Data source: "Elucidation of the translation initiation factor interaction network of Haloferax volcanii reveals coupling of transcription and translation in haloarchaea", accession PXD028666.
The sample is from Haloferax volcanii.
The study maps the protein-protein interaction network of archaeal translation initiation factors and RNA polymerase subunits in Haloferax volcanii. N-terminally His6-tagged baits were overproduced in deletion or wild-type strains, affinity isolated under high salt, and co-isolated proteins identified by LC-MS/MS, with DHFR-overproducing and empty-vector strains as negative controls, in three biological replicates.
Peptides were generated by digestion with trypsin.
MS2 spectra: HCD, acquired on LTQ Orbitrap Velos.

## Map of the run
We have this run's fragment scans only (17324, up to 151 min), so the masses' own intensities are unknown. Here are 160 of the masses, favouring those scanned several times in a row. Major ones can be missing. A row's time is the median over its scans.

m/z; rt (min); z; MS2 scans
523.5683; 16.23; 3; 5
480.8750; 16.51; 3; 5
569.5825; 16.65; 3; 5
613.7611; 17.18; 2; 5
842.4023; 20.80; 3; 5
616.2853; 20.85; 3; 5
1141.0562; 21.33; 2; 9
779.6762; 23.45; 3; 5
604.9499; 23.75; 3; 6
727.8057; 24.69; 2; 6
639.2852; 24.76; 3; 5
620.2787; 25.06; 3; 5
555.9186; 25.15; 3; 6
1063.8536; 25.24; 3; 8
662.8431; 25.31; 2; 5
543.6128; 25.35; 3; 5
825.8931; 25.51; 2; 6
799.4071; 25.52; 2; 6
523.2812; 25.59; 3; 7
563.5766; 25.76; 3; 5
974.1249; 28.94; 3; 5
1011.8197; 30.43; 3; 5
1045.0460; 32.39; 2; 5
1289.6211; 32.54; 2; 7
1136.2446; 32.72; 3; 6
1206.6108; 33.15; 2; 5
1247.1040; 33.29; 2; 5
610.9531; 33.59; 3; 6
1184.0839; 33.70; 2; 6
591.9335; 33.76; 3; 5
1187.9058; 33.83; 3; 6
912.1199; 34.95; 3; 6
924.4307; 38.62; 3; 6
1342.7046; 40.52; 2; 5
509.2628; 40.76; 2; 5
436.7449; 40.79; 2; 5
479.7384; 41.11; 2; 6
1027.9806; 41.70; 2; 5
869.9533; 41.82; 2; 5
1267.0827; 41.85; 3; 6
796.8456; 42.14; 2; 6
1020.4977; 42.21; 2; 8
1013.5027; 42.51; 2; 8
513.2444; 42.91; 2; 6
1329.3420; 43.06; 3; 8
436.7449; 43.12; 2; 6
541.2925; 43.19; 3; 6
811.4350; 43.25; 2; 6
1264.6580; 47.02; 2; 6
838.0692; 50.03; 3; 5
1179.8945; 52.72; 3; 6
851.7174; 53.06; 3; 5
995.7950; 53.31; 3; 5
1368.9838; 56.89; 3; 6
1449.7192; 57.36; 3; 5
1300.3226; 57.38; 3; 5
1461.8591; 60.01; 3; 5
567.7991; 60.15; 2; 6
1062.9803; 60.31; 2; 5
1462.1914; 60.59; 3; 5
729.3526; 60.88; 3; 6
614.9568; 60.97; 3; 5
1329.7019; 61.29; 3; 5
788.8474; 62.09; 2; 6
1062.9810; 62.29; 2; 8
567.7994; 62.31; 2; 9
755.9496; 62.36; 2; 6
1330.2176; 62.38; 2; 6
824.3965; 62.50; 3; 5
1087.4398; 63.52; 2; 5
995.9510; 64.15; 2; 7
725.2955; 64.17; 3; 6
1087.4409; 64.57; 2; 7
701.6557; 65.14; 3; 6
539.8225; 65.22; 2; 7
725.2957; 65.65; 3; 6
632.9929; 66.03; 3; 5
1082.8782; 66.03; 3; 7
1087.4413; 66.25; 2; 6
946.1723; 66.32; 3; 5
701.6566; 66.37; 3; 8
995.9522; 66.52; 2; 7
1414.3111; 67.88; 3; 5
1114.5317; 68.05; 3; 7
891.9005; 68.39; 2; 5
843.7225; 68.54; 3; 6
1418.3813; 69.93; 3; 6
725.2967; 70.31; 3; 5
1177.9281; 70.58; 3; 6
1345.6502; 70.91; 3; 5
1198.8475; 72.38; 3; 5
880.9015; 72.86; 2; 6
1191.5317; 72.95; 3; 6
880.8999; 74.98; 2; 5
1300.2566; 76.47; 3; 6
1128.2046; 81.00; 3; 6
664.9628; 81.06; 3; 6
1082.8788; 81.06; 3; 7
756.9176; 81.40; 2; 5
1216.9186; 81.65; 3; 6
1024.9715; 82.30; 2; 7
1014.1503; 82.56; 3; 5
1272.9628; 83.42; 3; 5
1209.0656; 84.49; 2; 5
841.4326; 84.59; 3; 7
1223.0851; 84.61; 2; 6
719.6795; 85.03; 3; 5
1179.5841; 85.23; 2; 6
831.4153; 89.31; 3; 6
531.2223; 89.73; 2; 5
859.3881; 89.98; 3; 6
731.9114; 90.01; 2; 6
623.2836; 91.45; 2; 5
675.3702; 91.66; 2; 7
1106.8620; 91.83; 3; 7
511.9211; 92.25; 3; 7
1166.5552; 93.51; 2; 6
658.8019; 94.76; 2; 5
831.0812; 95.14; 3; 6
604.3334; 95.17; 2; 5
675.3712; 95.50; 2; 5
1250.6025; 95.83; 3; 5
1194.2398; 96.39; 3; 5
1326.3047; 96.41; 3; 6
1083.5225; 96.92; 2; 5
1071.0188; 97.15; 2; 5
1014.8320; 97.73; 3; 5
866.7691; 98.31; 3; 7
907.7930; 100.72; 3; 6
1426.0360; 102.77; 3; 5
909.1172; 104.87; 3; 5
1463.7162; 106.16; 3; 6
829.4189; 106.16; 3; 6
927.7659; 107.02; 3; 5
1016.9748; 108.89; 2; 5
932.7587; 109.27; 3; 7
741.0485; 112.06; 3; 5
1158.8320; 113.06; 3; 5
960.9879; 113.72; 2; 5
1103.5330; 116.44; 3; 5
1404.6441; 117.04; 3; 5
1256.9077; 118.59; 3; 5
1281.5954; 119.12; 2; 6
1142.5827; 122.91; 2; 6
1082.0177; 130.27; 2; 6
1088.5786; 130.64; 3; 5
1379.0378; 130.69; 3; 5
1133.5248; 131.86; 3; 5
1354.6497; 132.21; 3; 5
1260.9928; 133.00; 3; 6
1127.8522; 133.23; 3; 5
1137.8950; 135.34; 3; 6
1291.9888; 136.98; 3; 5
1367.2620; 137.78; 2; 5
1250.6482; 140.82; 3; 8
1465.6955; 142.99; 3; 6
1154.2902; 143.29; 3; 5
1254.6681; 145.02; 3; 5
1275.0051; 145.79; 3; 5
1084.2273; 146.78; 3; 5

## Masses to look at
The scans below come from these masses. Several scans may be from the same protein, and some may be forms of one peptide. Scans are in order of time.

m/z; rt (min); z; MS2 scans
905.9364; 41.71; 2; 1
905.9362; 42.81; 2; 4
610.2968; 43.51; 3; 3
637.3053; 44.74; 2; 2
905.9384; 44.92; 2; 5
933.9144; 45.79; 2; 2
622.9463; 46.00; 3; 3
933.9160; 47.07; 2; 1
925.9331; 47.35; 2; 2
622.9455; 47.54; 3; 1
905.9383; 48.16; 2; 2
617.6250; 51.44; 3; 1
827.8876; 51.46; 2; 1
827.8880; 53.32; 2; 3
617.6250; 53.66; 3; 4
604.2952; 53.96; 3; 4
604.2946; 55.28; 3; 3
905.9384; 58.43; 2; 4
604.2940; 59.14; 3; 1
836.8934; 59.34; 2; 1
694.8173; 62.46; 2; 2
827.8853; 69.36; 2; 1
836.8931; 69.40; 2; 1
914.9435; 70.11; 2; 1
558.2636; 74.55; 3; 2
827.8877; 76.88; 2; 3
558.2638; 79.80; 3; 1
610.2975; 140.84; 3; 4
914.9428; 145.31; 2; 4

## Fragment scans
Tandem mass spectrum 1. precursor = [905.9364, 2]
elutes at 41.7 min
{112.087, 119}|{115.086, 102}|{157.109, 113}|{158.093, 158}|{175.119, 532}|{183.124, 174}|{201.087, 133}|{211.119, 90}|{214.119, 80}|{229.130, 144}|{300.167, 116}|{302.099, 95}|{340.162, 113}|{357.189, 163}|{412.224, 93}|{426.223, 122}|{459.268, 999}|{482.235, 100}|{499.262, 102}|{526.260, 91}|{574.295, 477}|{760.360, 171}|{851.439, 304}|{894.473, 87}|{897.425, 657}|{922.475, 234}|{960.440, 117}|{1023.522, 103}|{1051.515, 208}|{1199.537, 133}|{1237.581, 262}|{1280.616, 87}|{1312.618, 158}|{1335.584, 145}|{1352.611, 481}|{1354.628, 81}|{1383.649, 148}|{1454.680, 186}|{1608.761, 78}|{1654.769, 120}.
Marked peaks: y(1) +R 175.119, y(5) 459.268, y(6) +D 574.295, y(8) +AD 760.360, y(10) +AE 960.440, y(13) +D[-18.0106]AA 1199.537, y(14) +I 1312.618, y(15) +A 1383.649, y(16) +A 1454.680, y(18) +AE 1654.769, b(3) +RAE 357.189, b(5) +AA 499.262, b(9) 851.439, b(9)(2+) 426.223, b(10) +A 922.475, b(11) +E 1051.515, b(11)(2+) 526.260, b(13) +AD 1237.581, b(14) +D 1352.611, y(1)-H2O 157.109, y(1)-NH3 158.093, y(2)-NH3 229.130, y(3)-NH3 300.167, b(2)-NH3 211.119, b(3)-NH3 340.162, b(5)-NH3 482.235, b(14)-NH3 1335.584, a(11) 1023.522, precursor-NH3(2+) 897.425, internal AE 201.087, internal AAA 214.119, internal ADD 302.099, immonium R-NH3 112.087
Top hit: RAEAAID[-18.0106]AAAEADDAAAAR
Est. probability: 85%
Other candidates: something else [15%]

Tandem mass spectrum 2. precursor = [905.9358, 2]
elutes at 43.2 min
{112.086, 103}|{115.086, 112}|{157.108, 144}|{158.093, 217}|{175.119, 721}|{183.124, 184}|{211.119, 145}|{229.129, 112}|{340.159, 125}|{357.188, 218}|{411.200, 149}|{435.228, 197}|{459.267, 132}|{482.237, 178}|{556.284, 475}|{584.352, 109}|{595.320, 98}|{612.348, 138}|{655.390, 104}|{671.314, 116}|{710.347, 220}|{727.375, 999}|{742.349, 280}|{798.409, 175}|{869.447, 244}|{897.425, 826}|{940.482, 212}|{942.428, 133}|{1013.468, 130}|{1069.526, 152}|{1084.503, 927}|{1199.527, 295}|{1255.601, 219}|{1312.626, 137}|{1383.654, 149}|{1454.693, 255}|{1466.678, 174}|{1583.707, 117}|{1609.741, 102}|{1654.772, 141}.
The same precursor as scan 1. A modification may sit on another residue here, which would move the fragments between the two sites. Shared peaks include that scan's b(3), y(1), y(5), y(13), y(14), y(15), y(16) and y(18).
Marked peaks: y(1) +R 175.119, y(5) 459.267, y(6) +D[-18.0106] 556.284, y(7) +D 671.314, y(8) +A 742.349, y(10) +AE 942.428, y(11) +A 1013.468, y(12) +A 1084.503, y(13) +D 1199.527, y(14) +I 1312.626, y(15) +A 1383.654, y(16) +A 1454.693, y(18) +AE 1654.772, b(3) +RAE 357.188, b(6) +AAI 612.348, b(7) +D 727.375, b(8) +A 798.409, b(9) +A 869.447, b(9)(2+) 435.228, b(10) +A 940.482, b(11) +E 1069.526, b(13) +AD 1255.601, y(1)-H2O 157.108, y(1)-NH3 158.093, y(2)-NH3 229.129, b(2)-NH3 211.119, b(3)-NH3 340.159, b(4)-NH3 411.200, b(5)-NH3 482.237, b(6)-NH3 595.320, b(7)-NH3 710.347, a(6) 584.352, precursor-NH3(2+) 897.425, immonium R-NH3 112.086
Top hit: RAEAAIDAAAEADD[-18.0106]AAAAR
Est. probability: 90%

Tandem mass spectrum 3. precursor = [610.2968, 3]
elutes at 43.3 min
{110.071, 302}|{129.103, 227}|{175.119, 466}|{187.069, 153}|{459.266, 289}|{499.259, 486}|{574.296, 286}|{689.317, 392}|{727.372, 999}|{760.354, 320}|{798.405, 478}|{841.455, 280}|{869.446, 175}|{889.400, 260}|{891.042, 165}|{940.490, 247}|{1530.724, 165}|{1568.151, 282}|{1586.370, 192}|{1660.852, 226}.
Compared with scan 1, this peptide measures about 18.01 Da heavier. Recurring here: that scan's b(5), y(1), y(5), y(6) and y(8). Shifted by that mass: scan 1's b(9) to 869.446, b(10) to 940.490.
Marked peaks: y(1) +R 175.119, y(5) 459.266, y(6) +D 574.296, y(7) +D 689.317, y(8) +A 760.354, y(9) +E 889.400, b(5) 499.259, b(7) +ID 727.372, b(8) +A 798.405, b(9) +A 869.446, b(10) +A 940.490, a(9) 841.455, internal DA 187.069
Top hit: RAEAAIDAAAEADDAAAAR
Est. probability: 99%

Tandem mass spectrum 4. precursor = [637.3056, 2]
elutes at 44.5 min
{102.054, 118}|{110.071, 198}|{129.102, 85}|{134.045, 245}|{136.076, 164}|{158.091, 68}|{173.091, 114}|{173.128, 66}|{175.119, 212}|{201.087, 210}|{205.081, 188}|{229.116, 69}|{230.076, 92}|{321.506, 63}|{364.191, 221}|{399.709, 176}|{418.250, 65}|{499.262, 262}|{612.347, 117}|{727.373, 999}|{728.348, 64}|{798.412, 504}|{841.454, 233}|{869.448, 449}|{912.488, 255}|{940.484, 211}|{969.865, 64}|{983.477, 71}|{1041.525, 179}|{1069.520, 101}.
Against scan 3, the neutral mass is about 555.27 Da lighter. Shared peaks include scan 3's b(5), b(7), b(8), b(9) and b(10). Shifted by that mass: that scan's y(7) to 134.045 (y(1) here), y(8) to 205.081 (y(2) here).
Marked peaks: y(1) +D 134.045, y(2) +A 205.081, b(5) 499.262, b(6) +I 612.347, b(7) +D 727.373, b(7)(2+) 364.191, b(8) +A 798.412, b(8)(2+) 399.709, b(9) +A 869.448, b(10) +A 940.484, b(11) +E 1069.520, a(9) 841.454, a(10) 912.488, internal AE-CO 173.091, internal AE 201.087, internal ID 229.116, immonium E 102.054
Top hit: RAEAAIDAAAEAD
Est. probability: 99%

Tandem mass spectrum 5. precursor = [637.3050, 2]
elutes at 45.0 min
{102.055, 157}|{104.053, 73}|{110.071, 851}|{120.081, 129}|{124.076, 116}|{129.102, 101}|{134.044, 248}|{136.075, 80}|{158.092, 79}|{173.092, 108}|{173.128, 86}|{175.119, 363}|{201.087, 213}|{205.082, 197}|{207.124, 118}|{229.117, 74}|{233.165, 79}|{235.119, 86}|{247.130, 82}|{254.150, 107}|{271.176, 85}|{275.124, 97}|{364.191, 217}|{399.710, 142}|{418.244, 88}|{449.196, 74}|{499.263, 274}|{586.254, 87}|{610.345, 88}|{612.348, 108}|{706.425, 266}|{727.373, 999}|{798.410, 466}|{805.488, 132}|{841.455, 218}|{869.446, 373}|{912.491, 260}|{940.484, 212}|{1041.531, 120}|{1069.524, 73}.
The same precursor as scan 4 and at about the same time. The peaks in common include scan 4's b(7)(2+), b(8), b(8)(2+), b(9), b(10), b(11), y(1) and y(2).
Marked peaks: y(1) +D 134.044, y(2) +A 205.082, b(5) 499.263, b(6) +I 612.348, b(7) +D 727.373, b(7)(2+) 364.191, b(8) +A 798.410, b(8)(2+) 399.710, b(9) +A 869.446, b(10) +A 940.484, b(11) +E 1069.524, a(9) 841.455, a(10) 912.491, a(11) 1041.531, internal AE-CO 173.092, internal AE 201.087, internal ID 229.117, immonium E 102.055
Top hit: RAEAAIDAAAEAD
Est. probability: 99%

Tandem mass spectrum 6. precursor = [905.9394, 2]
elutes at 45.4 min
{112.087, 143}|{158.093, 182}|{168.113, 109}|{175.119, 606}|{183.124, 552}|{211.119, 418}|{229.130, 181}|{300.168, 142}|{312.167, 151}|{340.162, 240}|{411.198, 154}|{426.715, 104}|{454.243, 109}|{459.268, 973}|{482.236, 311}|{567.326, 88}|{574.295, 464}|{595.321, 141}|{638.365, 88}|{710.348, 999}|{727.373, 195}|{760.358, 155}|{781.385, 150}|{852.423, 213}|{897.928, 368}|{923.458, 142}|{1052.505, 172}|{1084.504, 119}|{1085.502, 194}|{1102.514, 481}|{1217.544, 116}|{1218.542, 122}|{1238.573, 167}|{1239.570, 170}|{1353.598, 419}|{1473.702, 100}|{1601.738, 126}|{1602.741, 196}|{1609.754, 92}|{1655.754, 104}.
Marked peaks: y(1) +R 175.119, y(5) 459.268, y(6) +D 574.295, y(8) +AD 760.358, y(12) 1084.504, b(7) 727.373, y(1)-NH3 158.093, y(2)-NH3 229.130, y(3)-NH3 300.168, b(2)-NH3 211.119, b(3)-NH3 340.162, b(4)-NH3 411.198, b(5)-NH3 482.236, b(6)-NH3 595.321, b(7)-NH3 710.348, b(8)-NH3 781.385, b(9)-NH3 852.423, b(9)-NH3(2+) 426.715, b(10)-NH3 923.458, immonium R-NH3 112.087
Top hit: RAEAAIDAAAE[-18.0106]ADDAAAAR
Est. probability: 30%
Other candidates: RAEAAIDAAAEAD[-18.0106]DAAAAR [10%]; something else [60%]
The doubt is over which residue is modified.

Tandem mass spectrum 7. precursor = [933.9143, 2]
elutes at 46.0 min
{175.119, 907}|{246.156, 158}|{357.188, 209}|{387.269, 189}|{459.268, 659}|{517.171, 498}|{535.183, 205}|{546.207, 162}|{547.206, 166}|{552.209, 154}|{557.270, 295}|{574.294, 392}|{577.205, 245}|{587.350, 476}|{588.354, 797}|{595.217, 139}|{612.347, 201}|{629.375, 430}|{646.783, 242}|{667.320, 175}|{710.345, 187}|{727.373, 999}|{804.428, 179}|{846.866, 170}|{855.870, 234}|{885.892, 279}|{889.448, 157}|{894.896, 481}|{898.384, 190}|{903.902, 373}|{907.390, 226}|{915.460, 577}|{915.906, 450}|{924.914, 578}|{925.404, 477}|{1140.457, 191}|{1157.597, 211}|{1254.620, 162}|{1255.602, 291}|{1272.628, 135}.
Marked peaks: y(1) +R 175.119, y(2) +A 246.156, y(5) +AAA 459.268, y(6) +D 574.294, y(12) 1140.457, y(18)(2+) 855.870, b(3) +RAE 357.188, b(6) +AAI 612.347, b(7) +D 727.373, b(18)(2+) 846.866, y(6)-NH3 557.270, b(7)-NH3 710.345, precursor-H2O(2+) 924.914, precursor-NH3(2+) 925.404
Top hit: RAEAAIDAAAEADDAAAAR, carrying a calcium ion in place of two protons (+37.947 Da) at an undetermined site
Est. probability: 40%
Other candidates: something else [60%]

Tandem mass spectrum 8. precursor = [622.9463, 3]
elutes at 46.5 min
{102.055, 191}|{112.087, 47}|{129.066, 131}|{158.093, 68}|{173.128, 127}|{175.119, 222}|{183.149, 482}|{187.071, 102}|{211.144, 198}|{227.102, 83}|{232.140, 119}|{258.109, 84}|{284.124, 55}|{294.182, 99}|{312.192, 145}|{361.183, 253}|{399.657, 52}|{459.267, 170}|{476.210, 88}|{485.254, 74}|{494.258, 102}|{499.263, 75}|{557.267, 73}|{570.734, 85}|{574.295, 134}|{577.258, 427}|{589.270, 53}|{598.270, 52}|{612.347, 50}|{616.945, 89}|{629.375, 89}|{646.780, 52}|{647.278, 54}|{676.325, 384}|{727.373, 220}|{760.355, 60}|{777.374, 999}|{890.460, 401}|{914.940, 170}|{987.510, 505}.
Marked peaks: y(1) +R 175.119, y(5) 459.267, y(6) +D 574.295, y(8) +AD 760.355, y(12)(2+) 570.734, b(5) 499.263, b(6) +I 612.347, b(7) +D 727.373, b(13)(2+) 647.278, y(1)-NH3 158.093, y(6)-NH3 557.267, precursor-H2O(3+) 616.945, immonium E 102.055, immonium R-NH3 112.087
Top hit: RAEAAIDAAAEADDAAAAR with a calcium ion in place of two protons (+37.947 Da); the site is not settled
Est. probability: 40%
Other candidates: something else [60%]

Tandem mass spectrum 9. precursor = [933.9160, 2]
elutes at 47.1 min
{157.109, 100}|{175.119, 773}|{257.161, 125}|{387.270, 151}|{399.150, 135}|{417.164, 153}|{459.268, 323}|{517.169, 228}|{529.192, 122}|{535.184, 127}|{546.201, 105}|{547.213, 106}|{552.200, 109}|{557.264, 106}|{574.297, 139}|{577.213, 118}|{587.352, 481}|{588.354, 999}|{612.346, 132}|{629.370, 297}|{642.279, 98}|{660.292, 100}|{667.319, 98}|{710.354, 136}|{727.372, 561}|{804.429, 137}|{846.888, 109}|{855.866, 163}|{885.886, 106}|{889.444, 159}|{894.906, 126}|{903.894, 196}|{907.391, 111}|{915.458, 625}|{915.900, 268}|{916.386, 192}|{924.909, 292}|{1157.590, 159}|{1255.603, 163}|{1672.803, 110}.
Marked peaks: y(1) +R 175.119, y(5) 459.268, y(6) +D 574.297, y(18)(2+) 855.866, b(6) 612.346, b(9) +D[+37.9469]AA 907.391, y(1)-H2O 157.109, y(6)-NH3 557.264, precursor-H2O(2+) 924.909
Top hit: RAEAAIDAAAEADDAAAAR and a calcium ion in place of two protons (+37.947 Da), position not fixed by the fragments
Est. probability: 40%
Other candidates: something else [60%]

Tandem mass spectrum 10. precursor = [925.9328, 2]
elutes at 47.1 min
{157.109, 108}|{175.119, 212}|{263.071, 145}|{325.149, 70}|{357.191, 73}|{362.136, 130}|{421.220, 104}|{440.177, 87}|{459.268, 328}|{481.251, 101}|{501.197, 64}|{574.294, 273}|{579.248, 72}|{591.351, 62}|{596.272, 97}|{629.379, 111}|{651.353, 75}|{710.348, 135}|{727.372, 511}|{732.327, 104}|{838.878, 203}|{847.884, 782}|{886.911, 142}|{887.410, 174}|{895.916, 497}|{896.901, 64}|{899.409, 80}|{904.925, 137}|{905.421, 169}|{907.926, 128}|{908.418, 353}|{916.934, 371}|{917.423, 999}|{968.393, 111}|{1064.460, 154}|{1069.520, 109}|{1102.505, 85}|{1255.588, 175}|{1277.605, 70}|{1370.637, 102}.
Marked peaks: y(1) +R 175.119, y(5) 459.268, y(6) +D[+21.9819] 596.272, y(18)(2+) 847.884, b(3) +RAE 357.191, b(7) 727.372, b(11) 1069.520, b(13) +AD 1255.588, b(15)(2+) +D[+21.9819]A 732.327, b(18)(2+) +AAA 838.878, y(1)-H2O 157.109, y(6)-NH3 579.248, b(5)-H2O 481.251, b(7)-NH3 710.348, precursor-H2O(2+) 916.934, precursor-NH3(2+) 917.423
Top hit: RAEAAIDAAAEADDAAAAR with a sodium ion in place of a proton (+21.982 Da) (unlocalised)
Est. probability: 40%
Other candidates: something else [60%]

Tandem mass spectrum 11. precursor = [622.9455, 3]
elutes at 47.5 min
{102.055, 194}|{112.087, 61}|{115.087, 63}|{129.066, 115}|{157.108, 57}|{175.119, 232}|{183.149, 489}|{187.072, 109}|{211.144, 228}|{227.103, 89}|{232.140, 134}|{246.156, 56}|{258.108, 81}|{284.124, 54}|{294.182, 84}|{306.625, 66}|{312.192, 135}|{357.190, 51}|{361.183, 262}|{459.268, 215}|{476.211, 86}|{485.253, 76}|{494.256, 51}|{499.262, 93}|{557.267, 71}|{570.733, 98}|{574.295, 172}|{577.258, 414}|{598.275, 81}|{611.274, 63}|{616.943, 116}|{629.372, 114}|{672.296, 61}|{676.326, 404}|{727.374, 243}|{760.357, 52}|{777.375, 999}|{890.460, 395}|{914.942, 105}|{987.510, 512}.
Marked peaks: y(1) +R 175.119, y(2) +A 246.156, y(5) +AAA 459.268, y(6) +D 574.295, y(8) +AD 760.357, y(12)(2+) 570.733, b(3) +RAE 357.190, b(5) +AA 499.262, b(7) +ID 727.374, y(1)-H2O 157.108, y(6)-NH3 557.267, y(7)-NH3 672.296, precursor-H2O(3+) 616.943, internal DAA 258.108, immonium E 102.055, immonium R-NH3 112.087
Top hit: RAEAAIDAAAEADDAAAAR with a calcium ion in place of two protons (+37.947 Da); the site is not settled
Est. probability: 40%
Other candidates: something else [60%]

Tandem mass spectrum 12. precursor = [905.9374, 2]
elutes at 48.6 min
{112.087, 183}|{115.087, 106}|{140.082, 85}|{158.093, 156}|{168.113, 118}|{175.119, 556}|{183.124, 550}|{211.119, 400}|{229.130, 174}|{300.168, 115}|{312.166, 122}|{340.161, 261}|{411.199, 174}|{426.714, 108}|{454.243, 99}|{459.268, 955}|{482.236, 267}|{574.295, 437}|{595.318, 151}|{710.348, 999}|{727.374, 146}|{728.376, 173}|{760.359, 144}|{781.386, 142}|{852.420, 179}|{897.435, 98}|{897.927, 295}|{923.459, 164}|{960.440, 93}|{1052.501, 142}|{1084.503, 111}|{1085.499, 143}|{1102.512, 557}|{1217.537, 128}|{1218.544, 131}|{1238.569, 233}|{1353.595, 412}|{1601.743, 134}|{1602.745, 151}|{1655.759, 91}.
Marked peaks: y(1) +R 175.119, y(5) 459.268, y(6) +D 574.295, y(8) +AD 760.359, y(12) 1084.503, b(7) 727.374, y(1)-NH3 158.093, y(2)-NH3 229.130, y(3)-NH3 300.168, b(2)-NH3 211.119, b(3)-NH3 340.161, b(4)-NH3 411.199, b(5)-NH3 482.236, b(6)-NH3 595.318, b(7)-NH3 710.348, b(8)-NH3 781.386, b(9)-NH3 852.420, b(9)-NH3(2+) 426.714, b(10)-NH3 923.459, immonium R-NH3 112.087, y(12) M+1 1085.499
Top hit: RAEAAIDAAAE[-18.0106]ADDAAAAR
Est. probability: 30%
Other candidates: RAEAAIDAAAEAD[-18.0106]DAAAAR [10%]; something else [60%]
The doubt is over which residue is modified.

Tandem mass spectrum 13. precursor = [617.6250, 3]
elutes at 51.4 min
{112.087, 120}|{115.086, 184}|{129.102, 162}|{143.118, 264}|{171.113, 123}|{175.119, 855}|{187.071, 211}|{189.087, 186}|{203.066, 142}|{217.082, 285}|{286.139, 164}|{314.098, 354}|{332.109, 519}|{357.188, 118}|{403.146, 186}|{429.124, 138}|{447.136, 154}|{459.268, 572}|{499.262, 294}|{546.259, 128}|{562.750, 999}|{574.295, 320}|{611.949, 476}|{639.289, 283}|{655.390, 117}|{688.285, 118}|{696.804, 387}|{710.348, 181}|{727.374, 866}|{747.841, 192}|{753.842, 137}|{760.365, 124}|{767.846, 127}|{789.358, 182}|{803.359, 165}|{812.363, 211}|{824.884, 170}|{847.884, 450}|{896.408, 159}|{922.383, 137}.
Compared with scan 3, this peptide measures about 21.98 Da heavier. Recurring here: that scan's b(5), b(7), y(1), y(5), y(6) and y(8).
Marked peaks: y(1) +R 175.119, y(5) 459.268, y(6) +D 574.295, y(8) +AD 760.365, y(12)(2+) 562.750, y(16)(2+) 747.841, y(17)(2+) +E 812.363, y(18)(2+) +A 847.884, b(3) +RAE 357.188, b(5) +AA 499.262, b(7) +ID 727.374, b(11)(2+) 546.259, b(13)(2+) +AD 639.289, b(14)(2+) +D 696.804, b(16)(2+) +AA 767.846, b(17)(2+) +A 803.359, b(7)-NH3 710.348, b(14)-NH3(2+) 688.285, precursor-NH3(3+) 611.949, internal DA 187.071, immonium R-NH3 112.087
Top hit: RAEAAIDAAAEADDAAAAR with a sodium ion in place of a proton (+21.982 Da) (unlocalised)
Est. probability: 90%

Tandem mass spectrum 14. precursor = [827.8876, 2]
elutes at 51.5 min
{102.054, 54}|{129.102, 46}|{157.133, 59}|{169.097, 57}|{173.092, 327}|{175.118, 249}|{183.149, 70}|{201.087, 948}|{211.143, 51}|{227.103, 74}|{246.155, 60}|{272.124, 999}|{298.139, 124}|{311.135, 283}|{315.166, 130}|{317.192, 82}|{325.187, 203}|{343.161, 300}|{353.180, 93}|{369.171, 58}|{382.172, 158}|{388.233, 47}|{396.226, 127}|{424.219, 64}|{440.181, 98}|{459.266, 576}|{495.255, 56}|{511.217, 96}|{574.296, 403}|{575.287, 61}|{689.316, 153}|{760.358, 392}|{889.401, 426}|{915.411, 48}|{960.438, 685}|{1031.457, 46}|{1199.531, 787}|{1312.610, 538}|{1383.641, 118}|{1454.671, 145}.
Relative to scan 2, the neutral mass is about 156.10 Da lighter. The peaks in common include scan 2's y(1), y(5), y(13), y(14), y(15) and y(16). Shifted by that mass: that scan's b(3) to 201.087 (b(2) here).
Marked peaks: y(1) +R 175.118, y(2) +A 246.155, y(3) +A 317.192, y(4) +A 388.233, y(5) +A 459.266, y(6) +D 574.296, y(7) +D 689.316, y(8) +A 760.358, y(9) +E 889.401, y(10) +A 960.438, y(13) +D[-18.0106]AA 1199.531, y(14) +I 1312.610, y(15) +A 1383.641, y(16) +A 1454.671, b(2) +AE 201.087, b(3) +A 272.124, b(4) +A 343.161, a(2) 173.092, a(4) 315.166, internal D[-18.0106]AAA 311.135, internal AAID[-18.0106] 353.180, immonium E 102.054
Top hit: AEAAID[-18.0106]AAAEADDAAAAR
Est. probability: 85%
Other candidates: something else [15%]

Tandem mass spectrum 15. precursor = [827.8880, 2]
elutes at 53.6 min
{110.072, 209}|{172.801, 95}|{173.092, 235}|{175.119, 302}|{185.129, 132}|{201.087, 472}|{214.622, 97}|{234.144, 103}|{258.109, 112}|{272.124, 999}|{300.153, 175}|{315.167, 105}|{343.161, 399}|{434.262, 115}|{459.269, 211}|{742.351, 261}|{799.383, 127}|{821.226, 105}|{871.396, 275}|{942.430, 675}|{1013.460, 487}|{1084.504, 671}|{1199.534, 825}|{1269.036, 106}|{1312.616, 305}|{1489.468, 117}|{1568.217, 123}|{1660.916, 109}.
Marked peaks: y(1) +R 175.119, y(5) 459.269, y(8) +AD[-18.0106]D 742.351, y(9) +E 871.396, y(10) +A 942.430, y(11) +A 1013.460, y(12) +A 1084.504, y(13) +D 1199.534, y(14) +I 1312.616, b(2) +AE 201.087, b(3) +A 272.124, b(4) +A 343.161, a(2) 173.092, a(4) 315.167, internal AI 185.129, internal DAA 258.109
Top hit: AEAAIDAAAEAD[-18.0106]DAAAAR
Est. probability: 45%
Other candidates: AEAAIDAAAEADD[-18.0106]AAAAR [45%]
The doubt is over which residue is modified.

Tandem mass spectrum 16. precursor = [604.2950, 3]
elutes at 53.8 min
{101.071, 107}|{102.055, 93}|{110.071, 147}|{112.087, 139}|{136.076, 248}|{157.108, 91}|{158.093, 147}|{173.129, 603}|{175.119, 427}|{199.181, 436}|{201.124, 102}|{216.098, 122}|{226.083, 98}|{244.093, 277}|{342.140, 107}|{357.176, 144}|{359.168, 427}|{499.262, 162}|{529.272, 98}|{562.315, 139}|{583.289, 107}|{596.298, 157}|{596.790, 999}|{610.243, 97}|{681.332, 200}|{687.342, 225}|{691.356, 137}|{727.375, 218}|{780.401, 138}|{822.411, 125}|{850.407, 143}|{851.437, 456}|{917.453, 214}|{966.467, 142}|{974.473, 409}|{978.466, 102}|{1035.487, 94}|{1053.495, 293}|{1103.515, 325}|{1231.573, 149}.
Marked peaks: no ion series assigned
Top hit: unidentified

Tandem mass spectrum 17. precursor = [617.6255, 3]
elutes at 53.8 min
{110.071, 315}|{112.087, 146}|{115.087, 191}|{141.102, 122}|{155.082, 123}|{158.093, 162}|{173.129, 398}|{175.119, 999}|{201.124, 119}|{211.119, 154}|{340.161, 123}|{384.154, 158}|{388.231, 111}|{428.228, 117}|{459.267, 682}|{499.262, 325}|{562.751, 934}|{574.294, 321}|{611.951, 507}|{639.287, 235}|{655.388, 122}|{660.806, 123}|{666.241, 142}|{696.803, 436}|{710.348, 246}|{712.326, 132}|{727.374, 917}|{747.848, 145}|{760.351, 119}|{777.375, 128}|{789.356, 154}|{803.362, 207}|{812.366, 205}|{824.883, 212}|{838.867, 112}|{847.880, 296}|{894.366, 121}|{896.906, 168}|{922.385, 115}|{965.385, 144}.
Same precursor as scan 13, but 2 min later. The peaks in common include that scan's y(1), y(5), y(6), y(8), y(12)(2+), y(16)(2+), y(17)(2+) and y(18)(2+).
Marked peaks: y(1) +R 175.119, y(4) +AAA 388.231, y(5) +A 459.267, y(6) +D 574.294, y(8) +AD 760.351, y(12)(2+) 562.751, y(15)(2+) +AID 712.326, y(16)(2+) +A 747.848, y(17)(2+) +E 812.366, y(18)(2+) +A 847.880, b(4) 428.228, b(5) +A 499.262, b(7) +ID 727.374, b(13)(2+) 639.287, b(14)(2+) +D 696.803, b(17)(2+) +AAA 803.362, b(18)(2+) +A 838.867, y(1)-NH3 158.093, y(9)-NH3 894.366, y(10)-NH3 965.385, b(2)-NH3 211.119, b(3)-NH3 340.161, b(7)-NH3 710.348, precursor-NH3(3+) 611.951, immonium R-NH3 112.087
Top hit: RAEAAIDAAAEADDAAAAR, carrying a sodium ion in place of a proton (+21.982 Da) at an undetermined site
Est. probability: 90%

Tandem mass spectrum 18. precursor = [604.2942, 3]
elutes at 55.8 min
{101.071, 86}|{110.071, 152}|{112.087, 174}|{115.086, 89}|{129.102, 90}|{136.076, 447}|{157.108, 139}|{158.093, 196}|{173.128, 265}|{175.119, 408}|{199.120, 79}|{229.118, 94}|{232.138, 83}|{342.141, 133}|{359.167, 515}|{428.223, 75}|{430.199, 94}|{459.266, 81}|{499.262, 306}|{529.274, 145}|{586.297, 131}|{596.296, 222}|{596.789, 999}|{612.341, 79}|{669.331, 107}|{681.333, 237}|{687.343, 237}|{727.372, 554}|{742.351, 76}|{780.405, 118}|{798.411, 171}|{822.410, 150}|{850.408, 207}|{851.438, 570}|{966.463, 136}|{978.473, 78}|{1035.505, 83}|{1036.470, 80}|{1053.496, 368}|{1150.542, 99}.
Marked peaks: y(1) +R 175.119, y(5) 459.266, y(8) +ADD[-18.0106] 742.351, b(4) 428.223, b(5) +A 499.262, b(6) +I 612.341, b(7) +D 727.372, b(8) +A 798.411, y(1)-H2O 157.108, y(1)-NH3 158.093, b(8)-H2O 780.405, b(9)-H2O 851.438, immonium R-NH3 112.087
Top hit: RAEAAIDAAAEADD[-18.0106]AAAAR
Est. probability: 15%
Other candidates: RAEAAIDAAAEAD[-18.0106]DAAAAR [15%]; something else [70%]
The doubt is over which residue is modified.

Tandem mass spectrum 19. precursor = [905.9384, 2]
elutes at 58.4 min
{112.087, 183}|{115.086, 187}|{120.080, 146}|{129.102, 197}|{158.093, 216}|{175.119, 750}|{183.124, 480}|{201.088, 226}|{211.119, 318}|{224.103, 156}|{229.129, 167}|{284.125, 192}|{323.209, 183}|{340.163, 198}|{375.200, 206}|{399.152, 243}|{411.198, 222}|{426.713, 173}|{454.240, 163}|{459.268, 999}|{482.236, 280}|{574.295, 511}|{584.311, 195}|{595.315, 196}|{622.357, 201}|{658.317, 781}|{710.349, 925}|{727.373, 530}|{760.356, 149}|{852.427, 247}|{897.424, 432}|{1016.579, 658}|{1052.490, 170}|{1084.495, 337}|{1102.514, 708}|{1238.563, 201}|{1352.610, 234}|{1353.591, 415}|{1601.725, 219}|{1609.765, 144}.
Marked peaks: no ion series assigned
Top hit: not identified

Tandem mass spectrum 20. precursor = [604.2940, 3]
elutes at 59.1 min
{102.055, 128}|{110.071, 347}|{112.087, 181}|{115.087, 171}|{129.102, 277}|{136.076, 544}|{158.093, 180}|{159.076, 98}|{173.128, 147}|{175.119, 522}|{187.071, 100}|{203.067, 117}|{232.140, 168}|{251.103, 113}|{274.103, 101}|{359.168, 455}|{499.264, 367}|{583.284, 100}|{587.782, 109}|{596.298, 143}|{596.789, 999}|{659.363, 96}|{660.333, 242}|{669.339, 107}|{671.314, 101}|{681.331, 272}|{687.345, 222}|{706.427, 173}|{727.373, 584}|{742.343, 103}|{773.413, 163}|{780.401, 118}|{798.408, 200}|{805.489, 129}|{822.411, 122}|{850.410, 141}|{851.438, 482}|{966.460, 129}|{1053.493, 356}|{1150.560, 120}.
Marked peaks: y(1) +R 175.119, y(7) 671.314, y(8) +A 742.343, b(5) 499.264, b(7) +ID 727.373, b(8) +A 798.408, y(1)-NH3 158.093, b(8)-H2O 780.401, b(9)-H2O 851.438, immonium E 102.055, immonium R-NH3 112.087
Top hit: RAEAAIDAAAEADD[-18.0106]AAAAR
Est. probability: 20%
Other candidates: RAEAAIDAAAEAD[-18.0106]DAAAAR [20%]; something else [60%]
The doubt is over which residue is modified.

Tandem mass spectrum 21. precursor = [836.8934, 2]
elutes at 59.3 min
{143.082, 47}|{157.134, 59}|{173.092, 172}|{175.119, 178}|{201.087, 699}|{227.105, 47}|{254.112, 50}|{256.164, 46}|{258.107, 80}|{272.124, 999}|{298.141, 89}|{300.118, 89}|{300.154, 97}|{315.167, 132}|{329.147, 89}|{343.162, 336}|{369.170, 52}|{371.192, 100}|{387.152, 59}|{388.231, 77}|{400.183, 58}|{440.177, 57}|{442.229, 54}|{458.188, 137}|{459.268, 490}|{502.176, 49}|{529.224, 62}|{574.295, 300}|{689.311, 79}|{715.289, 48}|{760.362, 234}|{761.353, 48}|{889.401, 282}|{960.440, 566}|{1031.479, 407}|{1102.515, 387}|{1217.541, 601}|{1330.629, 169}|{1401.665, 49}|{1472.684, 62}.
Against scan 14, the neutral mass is about 18.01 Da heavier. Recurring here: scan 14's b(4), y(1), y(4), y(5), y(6), y(8), y(9) and y(10). Moved by the same mass: scan 14's y(13) to 1217.541, y(14) to 1330.629, y(15) to 1401.665.
Marked peaks: y(1) +R 175.119, y(4) +AAA 388.231, y(5) +A 459.268, y(6) +D 574.295, y(8) +AD 760.362, y(9) +E 889.401, y(10) +A 960.440, y(11) +A 1031.479, y(12) +A 1102.515, y(13) +D 1217.541, y(14) +I 1330.629, y(15) +A 1401.665, b(2) +AE 201.087, b(3) +A 272.124, b(4) +A 343.162, b(3)-H2O 254.112, a(2) 173.092, a(4) 315.167, internal AA 143.082, internal AAI 256.164, internal DAA 258.107, internal AID 300.154, internal DAAA 329.147, internal AAID 371.192, internal AEAD 387.152
Top hit: AEAAIDAAAEADDAAAAR
Est. probability: 99%

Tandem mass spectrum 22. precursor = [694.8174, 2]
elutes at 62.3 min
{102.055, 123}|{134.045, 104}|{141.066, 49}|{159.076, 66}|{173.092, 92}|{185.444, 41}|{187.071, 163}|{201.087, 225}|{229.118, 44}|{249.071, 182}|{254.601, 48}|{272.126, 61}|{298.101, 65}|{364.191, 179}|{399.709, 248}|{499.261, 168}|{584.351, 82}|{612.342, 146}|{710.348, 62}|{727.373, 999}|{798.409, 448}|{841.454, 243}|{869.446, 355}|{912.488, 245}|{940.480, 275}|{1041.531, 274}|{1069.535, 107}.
Compared with scan 4, this peptide measures about 115.02 Da heavier. The peaks in common include scan 4's b(7), b(7)(2+), b(8), b(8)(2+), b(9), b(10), b(11) and y(1).
Marked peaks: y(1) +D 134.045, y(2) +D 249.071, b(5) 499.261, b(6) +I 612.342, b(7) +D 727.373, b(7)(2+) 364.191, b(8) +A 798.409, b(8)(2+) 399.709, b(9) +A 869.446, b(10) +A 940.480, b(11) +E 1069.535, b(7)-NH3 710.348, a(6) 584.351, a(9) 841.454, a(10) 912.488, a(11) 1041.531, internal DA-CO 159.076, internal AE-CO 173.092, internal DA 187.071, internal AE 201.087, internal ID 229.118, internal AEA 272.126, immonium E 102.055
Top hit: RAEAAIDAAAEADD
Est. probability: 99%

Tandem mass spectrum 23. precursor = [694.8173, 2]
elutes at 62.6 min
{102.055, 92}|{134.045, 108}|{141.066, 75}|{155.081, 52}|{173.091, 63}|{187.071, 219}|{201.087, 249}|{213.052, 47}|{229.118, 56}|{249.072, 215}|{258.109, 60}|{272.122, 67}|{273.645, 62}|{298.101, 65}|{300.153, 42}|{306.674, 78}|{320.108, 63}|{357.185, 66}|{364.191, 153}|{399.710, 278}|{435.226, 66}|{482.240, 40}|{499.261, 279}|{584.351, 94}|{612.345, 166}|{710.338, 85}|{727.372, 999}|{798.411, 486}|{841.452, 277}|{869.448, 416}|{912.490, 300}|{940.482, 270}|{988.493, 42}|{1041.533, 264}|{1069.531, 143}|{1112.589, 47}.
The same precursor as scan 22 and at about the same time. Shared peaks include that scan's b(7)(2+), b(8), b(8)(2+), b(9), b(10), b(11), y(1) and y(2).
Marked peaks: y(1) +D 134.045, y(2) +D 249.072, y(3) +A 320.108, b(3) +RAE 357.185, b(5) +AA 499.261, b(6) +I 612.345, b(7) +D 727.372, b(7)(2+) 364.191, b(8) +A 798.411, b(8)(2+) 399.710, b(9) +A 869.448, b(9)(2+) 435.226, b(10) +A 940.482, b(11) +E 1069.531, b(5)-NH3 482.240, b(7)-NH3 710.338, a(6) 584.351, a(9) 841.452, a(10) 912.490, a(11) 1041.533, internal AE-CO 173.091, internal DA 187.071, internal AE 201.087, internal ID 229.118, internal DAA 258.109, internal AEA 272.122, internal AID 300.153, immonium E 102.055
Top hit: RAEAAIDAAAEADD
Est. probability: 99%

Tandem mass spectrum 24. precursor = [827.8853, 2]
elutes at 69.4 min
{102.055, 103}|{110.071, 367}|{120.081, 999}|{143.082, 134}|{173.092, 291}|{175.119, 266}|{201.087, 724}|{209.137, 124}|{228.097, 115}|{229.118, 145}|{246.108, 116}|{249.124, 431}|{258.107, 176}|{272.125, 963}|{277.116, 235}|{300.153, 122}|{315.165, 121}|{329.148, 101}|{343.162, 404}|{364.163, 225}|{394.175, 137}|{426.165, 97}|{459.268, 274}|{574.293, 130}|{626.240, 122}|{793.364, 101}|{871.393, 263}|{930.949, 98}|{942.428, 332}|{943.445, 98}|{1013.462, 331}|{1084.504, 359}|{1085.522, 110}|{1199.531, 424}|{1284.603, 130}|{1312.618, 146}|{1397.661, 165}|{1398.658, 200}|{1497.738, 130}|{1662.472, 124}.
Same precursor as scan 14, but 18 min later. A modification may sit on another residue here, which would move the fragments between the two sites. Shared peaks include scan 14's b(2), b(3), b(4), y(1), y(5), y(6), y(13) and y(14).
Marked peaks: y(1) +R 175.119, y(5) 459.268, y(6) +D 574.293, y(9) +EAD[-18.0106] 871.393, y(10) +A 942.428, y(11) +A 1013.462, y(12) +A 1084.504, y(13) +D 1199.531, y(14) +I 1312.618, b(2) +AE 201.087, b(3) +A 272.125, b(4) +A 343.162, a(2) 173.092, a(4) 315.165, internal AA 143.082, internal ID 229.118, internal DAA 258.107, internal DAAA 329.148, immonium E 102.055
Top hit: AEAAIDAAAEAD[-18.0106]DAAAAR
Est. probability: 65%
Other candidates: AEAAIDAAAE[-18.0106]ADDAAAAR [20%]; something else [15%]
The doubt is over which residue is modified.

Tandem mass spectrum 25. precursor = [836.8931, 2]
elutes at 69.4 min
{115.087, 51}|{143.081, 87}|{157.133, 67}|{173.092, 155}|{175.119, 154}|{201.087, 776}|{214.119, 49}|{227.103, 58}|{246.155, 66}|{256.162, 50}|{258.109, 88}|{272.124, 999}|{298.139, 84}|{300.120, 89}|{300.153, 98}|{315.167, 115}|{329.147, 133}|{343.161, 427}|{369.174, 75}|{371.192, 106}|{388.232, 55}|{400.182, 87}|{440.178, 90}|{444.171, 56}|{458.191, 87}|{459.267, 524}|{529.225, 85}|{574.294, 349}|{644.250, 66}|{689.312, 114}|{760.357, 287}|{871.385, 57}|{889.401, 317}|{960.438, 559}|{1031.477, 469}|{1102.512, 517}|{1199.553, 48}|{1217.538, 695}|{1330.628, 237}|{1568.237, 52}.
Same precursor as scan 21, but 10 min later. The peaks in common include scan 21's y(6), y(8), y(9), y(10), y(11), y(12), y(13) and y(14).
Marked peaks: y(1) +R 175.119, y(2) +A 246.155, y(4) +AA 388.232, y(5) +A 459.267, y(6) +D 574.294, y(8) +AD 760.357, y(9) +E 889.401, y(10) +A 960.438, y(11) +A 1031.477, y(12) +A 1102.512, y(13) +D 1217.538, y(14) +I 1330.628, b(2) +AE 201.087, b(3) +A 272.124, b(4) +A 343.161, y(9)-H2O 871.385, a(2) 173.092, a(4) 315.167, internal AA-CO 115.087, internal AA 143.081, internal AAA 214.119, internal DAA 258.109, internal AID 300.153, internal DAAA 329.147, internal AAID 371.192
Top hit: AEAAIDAAAEADDAAAAR
Est. probability: 99%

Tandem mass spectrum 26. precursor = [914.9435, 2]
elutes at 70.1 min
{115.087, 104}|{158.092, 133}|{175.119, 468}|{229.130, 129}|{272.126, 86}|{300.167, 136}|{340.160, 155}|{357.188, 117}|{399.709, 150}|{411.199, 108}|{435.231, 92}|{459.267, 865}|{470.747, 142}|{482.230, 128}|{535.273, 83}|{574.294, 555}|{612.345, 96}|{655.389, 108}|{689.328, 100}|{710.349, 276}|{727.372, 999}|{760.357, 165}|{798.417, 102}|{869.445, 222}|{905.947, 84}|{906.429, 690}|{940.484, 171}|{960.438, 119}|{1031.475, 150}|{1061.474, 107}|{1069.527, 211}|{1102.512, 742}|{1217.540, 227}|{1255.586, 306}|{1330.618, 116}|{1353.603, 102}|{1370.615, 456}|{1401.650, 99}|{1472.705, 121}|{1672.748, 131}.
The same neutral mass as scan 3, at another charge, but 27 min later. Shared peaks include that scan's b(8), b(9), b(10), y(1), y(5), y(6), y(7) and y(8).
Marked peaks: y(1) +R 175.119, y(5) 459.267, y(6) +D 574.294, y(7) +D 689.328, y(8) +A 760.357, y(10) +AE 960.438, y(11) +A 1031.475, y(12) +A 1102.512, y(13) +D 1217.540, y(14) +I 1330.618, y(15) +A 1401.650, y(16) +A 1472.705, b(3) +RAE 357.188, b(6) +AAI 612.345, b(7) +D 727.372, b(8) +A 798.417, b(9) +A 869.445, b(9)(2+) 435.231, b(10) +A 940.484, b(10)(2+) 470.747, b(11) +E 1069.527, b(11)(2+) 535.273, b(13) +AD 1255.586, b(14) +D 1370.615, y(1)-NH3 158.092, y(2)-NH3 229.130, y(3)-NH3 300.167, b(3)-NH3 340.160, b(4)-NH3 411.199, b(5)-NH3 482.230, b(7)-NH3 710.349, b(14)-NH3 1353.603, precursor-H2O(2+) 905.947, precursor-NH3(2+) 906.429, internal AEA 272.126
Top hit: RAEAAIDAAAEADDAAAAR
Est. probability: 99%

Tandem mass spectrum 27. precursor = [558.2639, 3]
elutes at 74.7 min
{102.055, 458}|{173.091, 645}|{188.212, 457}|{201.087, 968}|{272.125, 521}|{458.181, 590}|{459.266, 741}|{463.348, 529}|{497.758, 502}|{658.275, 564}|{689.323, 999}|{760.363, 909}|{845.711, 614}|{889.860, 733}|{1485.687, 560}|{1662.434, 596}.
The same neutral mass as scan 25, at another charge, but 5 min later. Shared peaks include scan 25's b(2), b(3), y(5) and y(8).
Marked peaks: y(5) 459.266, y(7) +DD 689.323, y(8) +A 760.363, b(2) +AE 201.087, b(3) +A 272.125, a(2) 173.091, immonium E 102.055
Top hit: AEAAIDAAAEADDAAAAR
Est. probability: 90%

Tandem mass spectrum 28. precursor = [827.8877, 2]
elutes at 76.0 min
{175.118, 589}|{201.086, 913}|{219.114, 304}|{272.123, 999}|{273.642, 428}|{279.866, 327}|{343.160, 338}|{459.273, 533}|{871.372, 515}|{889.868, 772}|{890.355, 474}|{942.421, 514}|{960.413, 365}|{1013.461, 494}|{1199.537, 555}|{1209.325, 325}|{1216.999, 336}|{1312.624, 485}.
Marked peaks: y(1) +R 175.118, y(10) 942.421, y(11) +A 1013.461, b(2) +AE 201.086, b(3) +A 272.123, b(4) +A 343.160
Top hit: AEAAIDAAAEAD[-18.0106]DAAAAR
Est. probability: 15%
Other candidates: AEAAIDAAAEADD[-18.0106]AAAAR [15%]; AEAAIDAAAE[-18.0106]ADDAAAAR [5%]; something else [65%]
The doubt is over which residue is modified.

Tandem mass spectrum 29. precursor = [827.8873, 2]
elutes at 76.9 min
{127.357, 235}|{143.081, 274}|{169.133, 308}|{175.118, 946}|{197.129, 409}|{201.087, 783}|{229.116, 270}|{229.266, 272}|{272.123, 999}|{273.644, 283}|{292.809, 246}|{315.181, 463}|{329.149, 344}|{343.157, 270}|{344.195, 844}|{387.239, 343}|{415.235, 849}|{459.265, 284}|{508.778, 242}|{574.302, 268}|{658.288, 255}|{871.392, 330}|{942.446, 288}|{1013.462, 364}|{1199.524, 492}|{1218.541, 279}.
The same precursor as scan 14, but 25 min later. A modification may sit on another residue here, which would move the fragments between the two sites. The peaks in common include that scan's b(2), b(3), b(4), y(1), y(5), y(6) and y(13).
Marked peaks: y(1) +R 175.118, y(5) 459.265, y(6) +D 574.302, y(9) +EAD[-18.0106] 871.392, y(11) +AA 1013.462, y(13) +DA 1199.524, b(2) +AE 201.087, b(3) +A 272.123, b(4) +A 343.157, internal AA 143.081, internal ID 229.116
Top hit: AEAAIDAAAEAD[-18.0106]DAAAAR
Est. probability: 60%
Other candidates: AEAAIDAAAE[-18.0106]ADDAAAAR [20%]; AEAAIDAAAEADD[-18.0106]AAAAR [5%]
The doubt is over which residue is modified.

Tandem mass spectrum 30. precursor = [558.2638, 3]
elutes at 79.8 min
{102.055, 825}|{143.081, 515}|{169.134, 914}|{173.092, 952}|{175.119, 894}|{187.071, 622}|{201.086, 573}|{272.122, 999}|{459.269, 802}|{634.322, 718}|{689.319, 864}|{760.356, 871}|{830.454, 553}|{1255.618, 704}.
Same precursor as scan 27, but 5 min later. Recurring here: scan 27's b(2), b(3), y(5), y(7) and y(8).
Marked peaks: y(1) +R 175.119, y(5) 459.269, y(7) +DD 689.319, y(8) +A 760.356, b(2) +AE 201.086, b(3) +A 272.122, a(2) 173.092, internal AA 143.081, internal DA 187.071, immonium E 102.055
Top hit: AEAAIDAAAEADDAAAAR
Est. probability: 90%

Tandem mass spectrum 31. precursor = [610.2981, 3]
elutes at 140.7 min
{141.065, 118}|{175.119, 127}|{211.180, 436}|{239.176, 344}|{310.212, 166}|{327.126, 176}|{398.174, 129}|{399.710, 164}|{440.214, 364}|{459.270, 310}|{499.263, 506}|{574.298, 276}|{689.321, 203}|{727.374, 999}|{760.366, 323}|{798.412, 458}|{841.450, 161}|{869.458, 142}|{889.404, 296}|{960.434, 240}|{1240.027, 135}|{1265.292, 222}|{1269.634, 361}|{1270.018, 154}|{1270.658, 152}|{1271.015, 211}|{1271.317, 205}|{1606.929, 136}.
The same neutral mass as scan 26, in a different charge state, but 71 min later. The peaks in common include that scan's b(8), b(9), y(1), y(5), y(6), y(7), y(8) and y(10).
Marked peaks: y(1) +R 175.119, y(5) 459.270, y(6) +D 574.298, y(7) +D 689.321, y(8) +A 760.366, y(9) +E 889.404, y(10) +A 960.434, b(5) 499.263, b(7) +ID 727.374, b(8) +A 798.412, b(8)(2+) 399.710, b(9) +A 869.458, a(9) 841.450
Top hit: RAEAAIDAAAEADDAAAAR
Est. probability: 99%

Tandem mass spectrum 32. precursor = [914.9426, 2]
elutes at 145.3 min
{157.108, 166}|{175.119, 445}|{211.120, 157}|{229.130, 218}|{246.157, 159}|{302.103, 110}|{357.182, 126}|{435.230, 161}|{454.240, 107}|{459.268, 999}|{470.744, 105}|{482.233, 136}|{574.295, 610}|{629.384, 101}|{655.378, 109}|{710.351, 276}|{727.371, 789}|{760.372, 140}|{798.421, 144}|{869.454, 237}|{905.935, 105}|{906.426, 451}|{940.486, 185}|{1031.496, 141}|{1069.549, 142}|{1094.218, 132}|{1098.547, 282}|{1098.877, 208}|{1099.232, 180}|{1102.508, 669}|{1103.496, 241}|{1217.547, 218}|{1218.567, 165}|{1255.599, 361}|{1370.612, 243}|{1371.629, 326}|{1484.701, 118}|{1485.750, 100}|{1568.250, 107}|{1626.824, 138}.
The same precursor as scan 26, but 75 min later. Recurring here: that scan's b(14), y(1), y(5), y(6), y(8), y(11), y(12) and y(13).
Marked peaks: y(1) +R 175.119, y(2) +A 246.157, y(5) +AAA 459.268, y(6) +D 574.295, y(8) +AD 760.372, y(11) +AAE 1031.496, y(12) +A 1102.508, y(13) +D 1217.547, b(3) +RAE 357.182, b(7) 727.371, b(8) +A 798.421, b(9) +A 869.454, b(9)(2+) 435.230, b(10) +A 940.486, b(10)(2+) 470.744, b(13) +EAD 1255.599, b(14) +D 1370.612, y(1)-H2O 157.108, y(2)-NH3 229.130, b(2)-NH3 211.120, b(5)-NH3 482.233, b(7)-NH3 710.351, precursor-H2O(2+) 905.935, precursor-NH3(2+) 906.426
Top hit: RAEAAIDAAAEADDAAAAR
Est. probability: 99%

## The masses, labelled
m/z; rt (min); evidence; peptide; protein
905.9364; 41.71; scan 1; RAEAAID[-18.0106]AAAEADDAAAAR; NUDIX domain-containing protein (A0A8T5C3S2)
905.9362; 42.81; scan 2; RAEAAIDAAAEADD[-18.0106]AAAAR; NUDIX domain-containing protein (A0A8T5C3S2)
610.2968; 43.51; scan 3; RAEAAIDAAAEADDAAAAR; NUDIX domain-containing protein (A0A8T5C3S2)
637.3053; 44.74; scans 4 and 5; RAEAAIDAAAEAD; NUDIX domain-containing protein (A0A8T5C3S2)
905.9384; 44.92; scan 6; RAEAAIDAAAE[-18.0106]ADDAAAAR (only a guess); NUDIX domain-containing protein (A0A8T5C3S2), if the peptide is right
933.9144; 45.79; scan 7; RAEAAIDAAAEADDAAAAR and a calcium ion in place of two protons (+37.947 Da), position not fixed by the fragments (only a guess); NUDIX domain-containing protein (A0A8T5C3S2), if the peptide is right
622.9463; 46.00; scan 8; RAEAAIDAAAEADDAAAAR with a calcium ion in place of two protons (+37.947 Da) (unlocalised) (only a guess); NUDIX domain-containing protein (A0A8T5C3S2), if the peptide is right
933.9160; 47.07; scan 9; RAEAAIDAAAEADDAAAAR with a calcium ion in place of two protons (+37.947 Da); the site is not settled (only a guess); NUDIX domain-containing protein (A0A8T5C3S2), if the peptide is right
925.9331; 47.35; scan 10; RAEAAIDAAAEADDAAAAR with a sodium ion in place of a proton (+21.982 Da); the site is not settled (only a guess); NUDIX domain-containing protein (A0A8T5C3S2), if the peptide is right
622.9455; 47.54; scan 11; RAEAAIDAAAEADDAAAAR with a calcium ion in place of two protons (+37.947 Da); the site is not settled (only a guess); NUDIX domain-containing protein (A0A8T5C3S2), if the peptide is right
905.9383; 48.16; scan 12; RAEAAIDAAAE[-18.0106]ADDAAAAR (only a guess); NUDIX domain-containing protein (A0A8T5C3S2), if the peptide is right
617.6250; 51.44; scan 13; RAEAAIDAAAEADDAAAAR + a sodium ion in place of a proton (+21.982 Da) (site open); NUDIX domain-containing protein (A0A8T5C3S2)
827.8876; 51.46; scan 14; AEAAID[-18.0106]AAAEADDAAAAR; NUDIX domain-containing protein (A0A8T5C3S2)
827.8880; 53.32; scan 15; AEAAIDAAAEAD[-18.0106]DAAAAR (site uncertain); NUDIX domain-containing protein (A0A8T5C3S2)
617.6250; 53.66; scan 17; RAEAAIDAAAEADDAAAAR with a sodium ion in place of a proton (+21.982 Da); the site is not settled; NUDIX domain-containing protein (A0A8T5C3S2)
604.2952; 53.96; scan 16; unknown; -
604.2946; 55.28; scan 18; RAEAAIDAAAEADD[-18.0106]AAAAR (only a guess); NUDIX domain-containing protein (A0A8T5C3S2), if the peptide is right
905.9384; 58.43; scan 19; unknown; -
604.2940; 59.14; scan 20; RAEAAIDAAAEADD[-18.0106]AAAAR (only a guess); NUDIX domain-containing protein (A0A8T5C3S2), if the peptide is right
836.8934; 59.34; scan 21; AEAAIDAAAEADDAAAAR; NUDIX domain-containing protein (A0A8T5C3S2)
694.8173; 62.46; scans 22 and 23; RAEAAIDAAAEADD; NUDIX domain-containing protein (A0A8T5C3S2)
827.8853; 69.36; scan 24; AEAAIDAAAEAD[-18.0106]DAAAAR (site uncertain); NUDIX domain-containing protein (A0A8T5C3S2)
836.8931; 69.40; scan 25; AEAAIDAAAEADDAAAAR; NUDIX domain-containing protein (A0A8T5C3S2)
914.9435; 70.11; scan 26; RAEAAIDAAAEADDAAAAR; NUDIX domain-containing protein (A0A8T5C3S2)
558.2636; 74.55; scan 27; AEAAIDAAAEADDAAAAR; NUDIX domain-containing protein (A0A8T5C3S2)
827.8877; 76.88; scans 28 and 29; AEAAIDAAAEAD[-18.0106]DAAAAR (site uncertain); NUDIX domain-containing protein (A0A8T5C3S2)
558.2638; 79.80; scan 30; AEAAIDAAAEADDAAAAR; NUDIX domain-containing protein (A0A8T5C3S2)
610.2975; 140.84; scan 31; RAEAAIDAAAEADDAAAAR; NUDIX domain-containing protein (A0A8T5C3S2)
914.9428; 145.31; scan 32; RAEAAIDAAAEADDAAAAR; NUDIX domain-containing protein (A0A8T5C3S2)

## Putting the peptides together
- Scans 1, 2, 3, 4, 5, 13, 14, 15, 17, 21, 22, 23, 24, 25, 26, 27, 29, 30, 31 and 32: 4 peptides of NUDIX domain-containing protein (JK351_12485, A0A8T5C3S2). These scans cover residues 206-224 of its 413 residues. Scans 6, 7, 8, 9, 10, 11, 12, 18, 20 and 28 may belong here too.